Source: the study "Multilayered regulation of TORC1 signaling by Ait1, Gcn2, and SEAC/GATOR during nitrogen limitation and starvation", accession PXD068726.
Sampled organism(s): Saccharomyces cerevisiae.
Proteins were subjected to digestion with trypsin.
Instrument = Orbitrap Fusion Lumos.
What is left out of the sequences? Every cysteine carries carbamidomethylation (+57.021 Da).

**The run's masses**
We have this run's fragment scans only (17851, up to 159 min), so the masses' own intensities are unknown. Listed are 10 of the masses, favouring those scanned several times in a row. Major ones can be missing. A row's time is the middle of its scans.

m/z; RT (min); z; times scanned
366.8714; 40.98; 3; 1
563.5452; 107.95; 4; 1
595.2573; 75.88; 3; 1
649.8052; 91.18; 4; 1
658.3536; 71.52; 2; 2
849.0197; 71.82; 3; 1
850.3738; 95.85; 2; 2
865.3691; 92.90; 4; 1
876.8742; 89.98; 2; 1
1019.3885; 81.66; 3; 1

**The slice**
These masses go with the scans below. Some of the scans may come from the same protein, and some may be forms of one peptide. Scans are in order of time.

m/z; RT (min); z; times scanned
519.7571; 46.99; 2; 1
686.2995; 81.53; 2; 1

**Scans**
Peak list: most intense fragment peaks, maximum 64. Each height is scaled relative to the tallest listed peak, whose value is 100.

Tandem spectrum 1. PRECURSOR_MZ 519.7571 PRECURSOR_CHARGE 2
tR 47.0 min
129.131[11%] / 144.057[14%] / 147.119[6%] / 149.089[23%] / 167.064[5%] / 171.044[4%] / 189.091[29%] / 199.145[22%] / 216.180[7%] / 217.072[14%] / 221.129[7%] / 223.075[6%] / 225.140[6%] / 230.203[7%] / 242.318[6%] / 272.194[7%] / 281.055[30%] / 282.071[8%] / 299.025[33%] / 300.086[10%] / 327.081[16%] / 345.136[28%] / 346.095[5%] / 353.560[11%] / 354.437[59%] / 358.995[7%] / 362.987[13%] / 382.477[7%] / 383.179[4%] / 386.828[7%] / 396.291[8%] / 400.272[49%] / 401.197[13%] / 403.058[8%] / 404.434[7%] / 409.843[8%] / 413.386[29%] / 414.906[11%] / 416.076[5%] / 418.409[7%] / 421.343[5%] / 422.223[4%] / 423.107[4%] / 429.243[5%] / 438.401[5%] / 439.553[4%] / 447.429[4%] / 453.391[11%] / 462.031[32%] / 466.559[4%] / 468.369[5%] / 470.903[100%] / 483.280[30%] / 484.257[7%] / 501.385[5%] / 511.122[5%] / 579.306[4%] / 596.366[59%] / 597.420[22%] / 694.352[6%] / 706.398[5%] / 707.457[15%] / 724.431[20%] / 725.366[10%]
Proposed peptide: DTQLT[Phospho]PRK
Match confidence: 55%
Identified fragments:
400.272 → y3 +PRK
694.352 → y5 +LT[Phospho]
345.136 → b3 +DTQ
596.366 → y5-H3PO4
724.431 → y6-H3PO4
189.091 → a2

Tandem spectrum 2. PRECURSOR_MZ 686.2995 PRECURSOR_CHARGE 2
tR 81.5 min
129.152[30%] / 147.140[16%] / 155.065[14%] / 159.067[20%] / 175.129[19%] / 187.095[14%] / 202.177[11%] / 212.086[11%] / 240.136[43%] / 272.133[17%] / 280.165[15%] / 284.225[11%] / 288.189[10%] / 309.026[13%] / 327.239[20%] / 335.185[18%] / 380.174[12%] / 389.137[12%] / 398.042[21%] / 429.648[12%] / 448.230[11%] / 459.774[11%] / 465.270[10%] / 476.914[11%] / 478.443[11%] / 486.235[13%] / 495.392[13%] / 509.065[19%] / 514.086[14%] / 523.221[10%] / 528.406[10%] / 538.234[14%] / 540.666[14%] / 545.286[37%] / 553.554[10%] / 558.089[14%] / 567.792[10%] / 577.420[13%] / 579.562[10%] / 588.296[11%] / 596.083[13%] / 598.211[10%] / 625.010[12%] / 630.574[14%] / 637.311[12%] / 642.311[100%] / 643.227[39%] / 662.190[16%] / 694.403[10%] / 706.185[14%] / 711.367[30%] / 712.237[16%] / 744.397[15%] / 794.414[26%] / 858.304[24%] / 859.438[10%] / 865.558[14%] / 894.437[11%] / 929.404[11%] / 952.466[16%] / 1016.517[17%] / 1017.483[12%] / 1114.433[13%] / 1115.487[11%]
Proposed peptide: ASVSAM[Oxidation]S[Phospho]PPLCR
Match confidence: 90%
Identified fragments:
448.230 → y3 +LCR
545.286 → y4 +P
1114.433 → y9
711.367 → y6-H3PO4
929.404 → y8-H3PO4
240.136 → b3-H2O
712.237 → b7-H2O
637.311 → parent-H3PO4++

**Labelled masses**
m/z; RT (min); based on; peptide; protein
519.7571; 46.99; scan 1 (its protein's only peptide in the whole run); DTQLT[Phospho]PRK (uncertain); PCT1, if the peptide is right (rests on one peptide)
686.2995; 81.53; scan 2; ASVSAM[Oxidation]S[Phospho]PPLCR; VSB1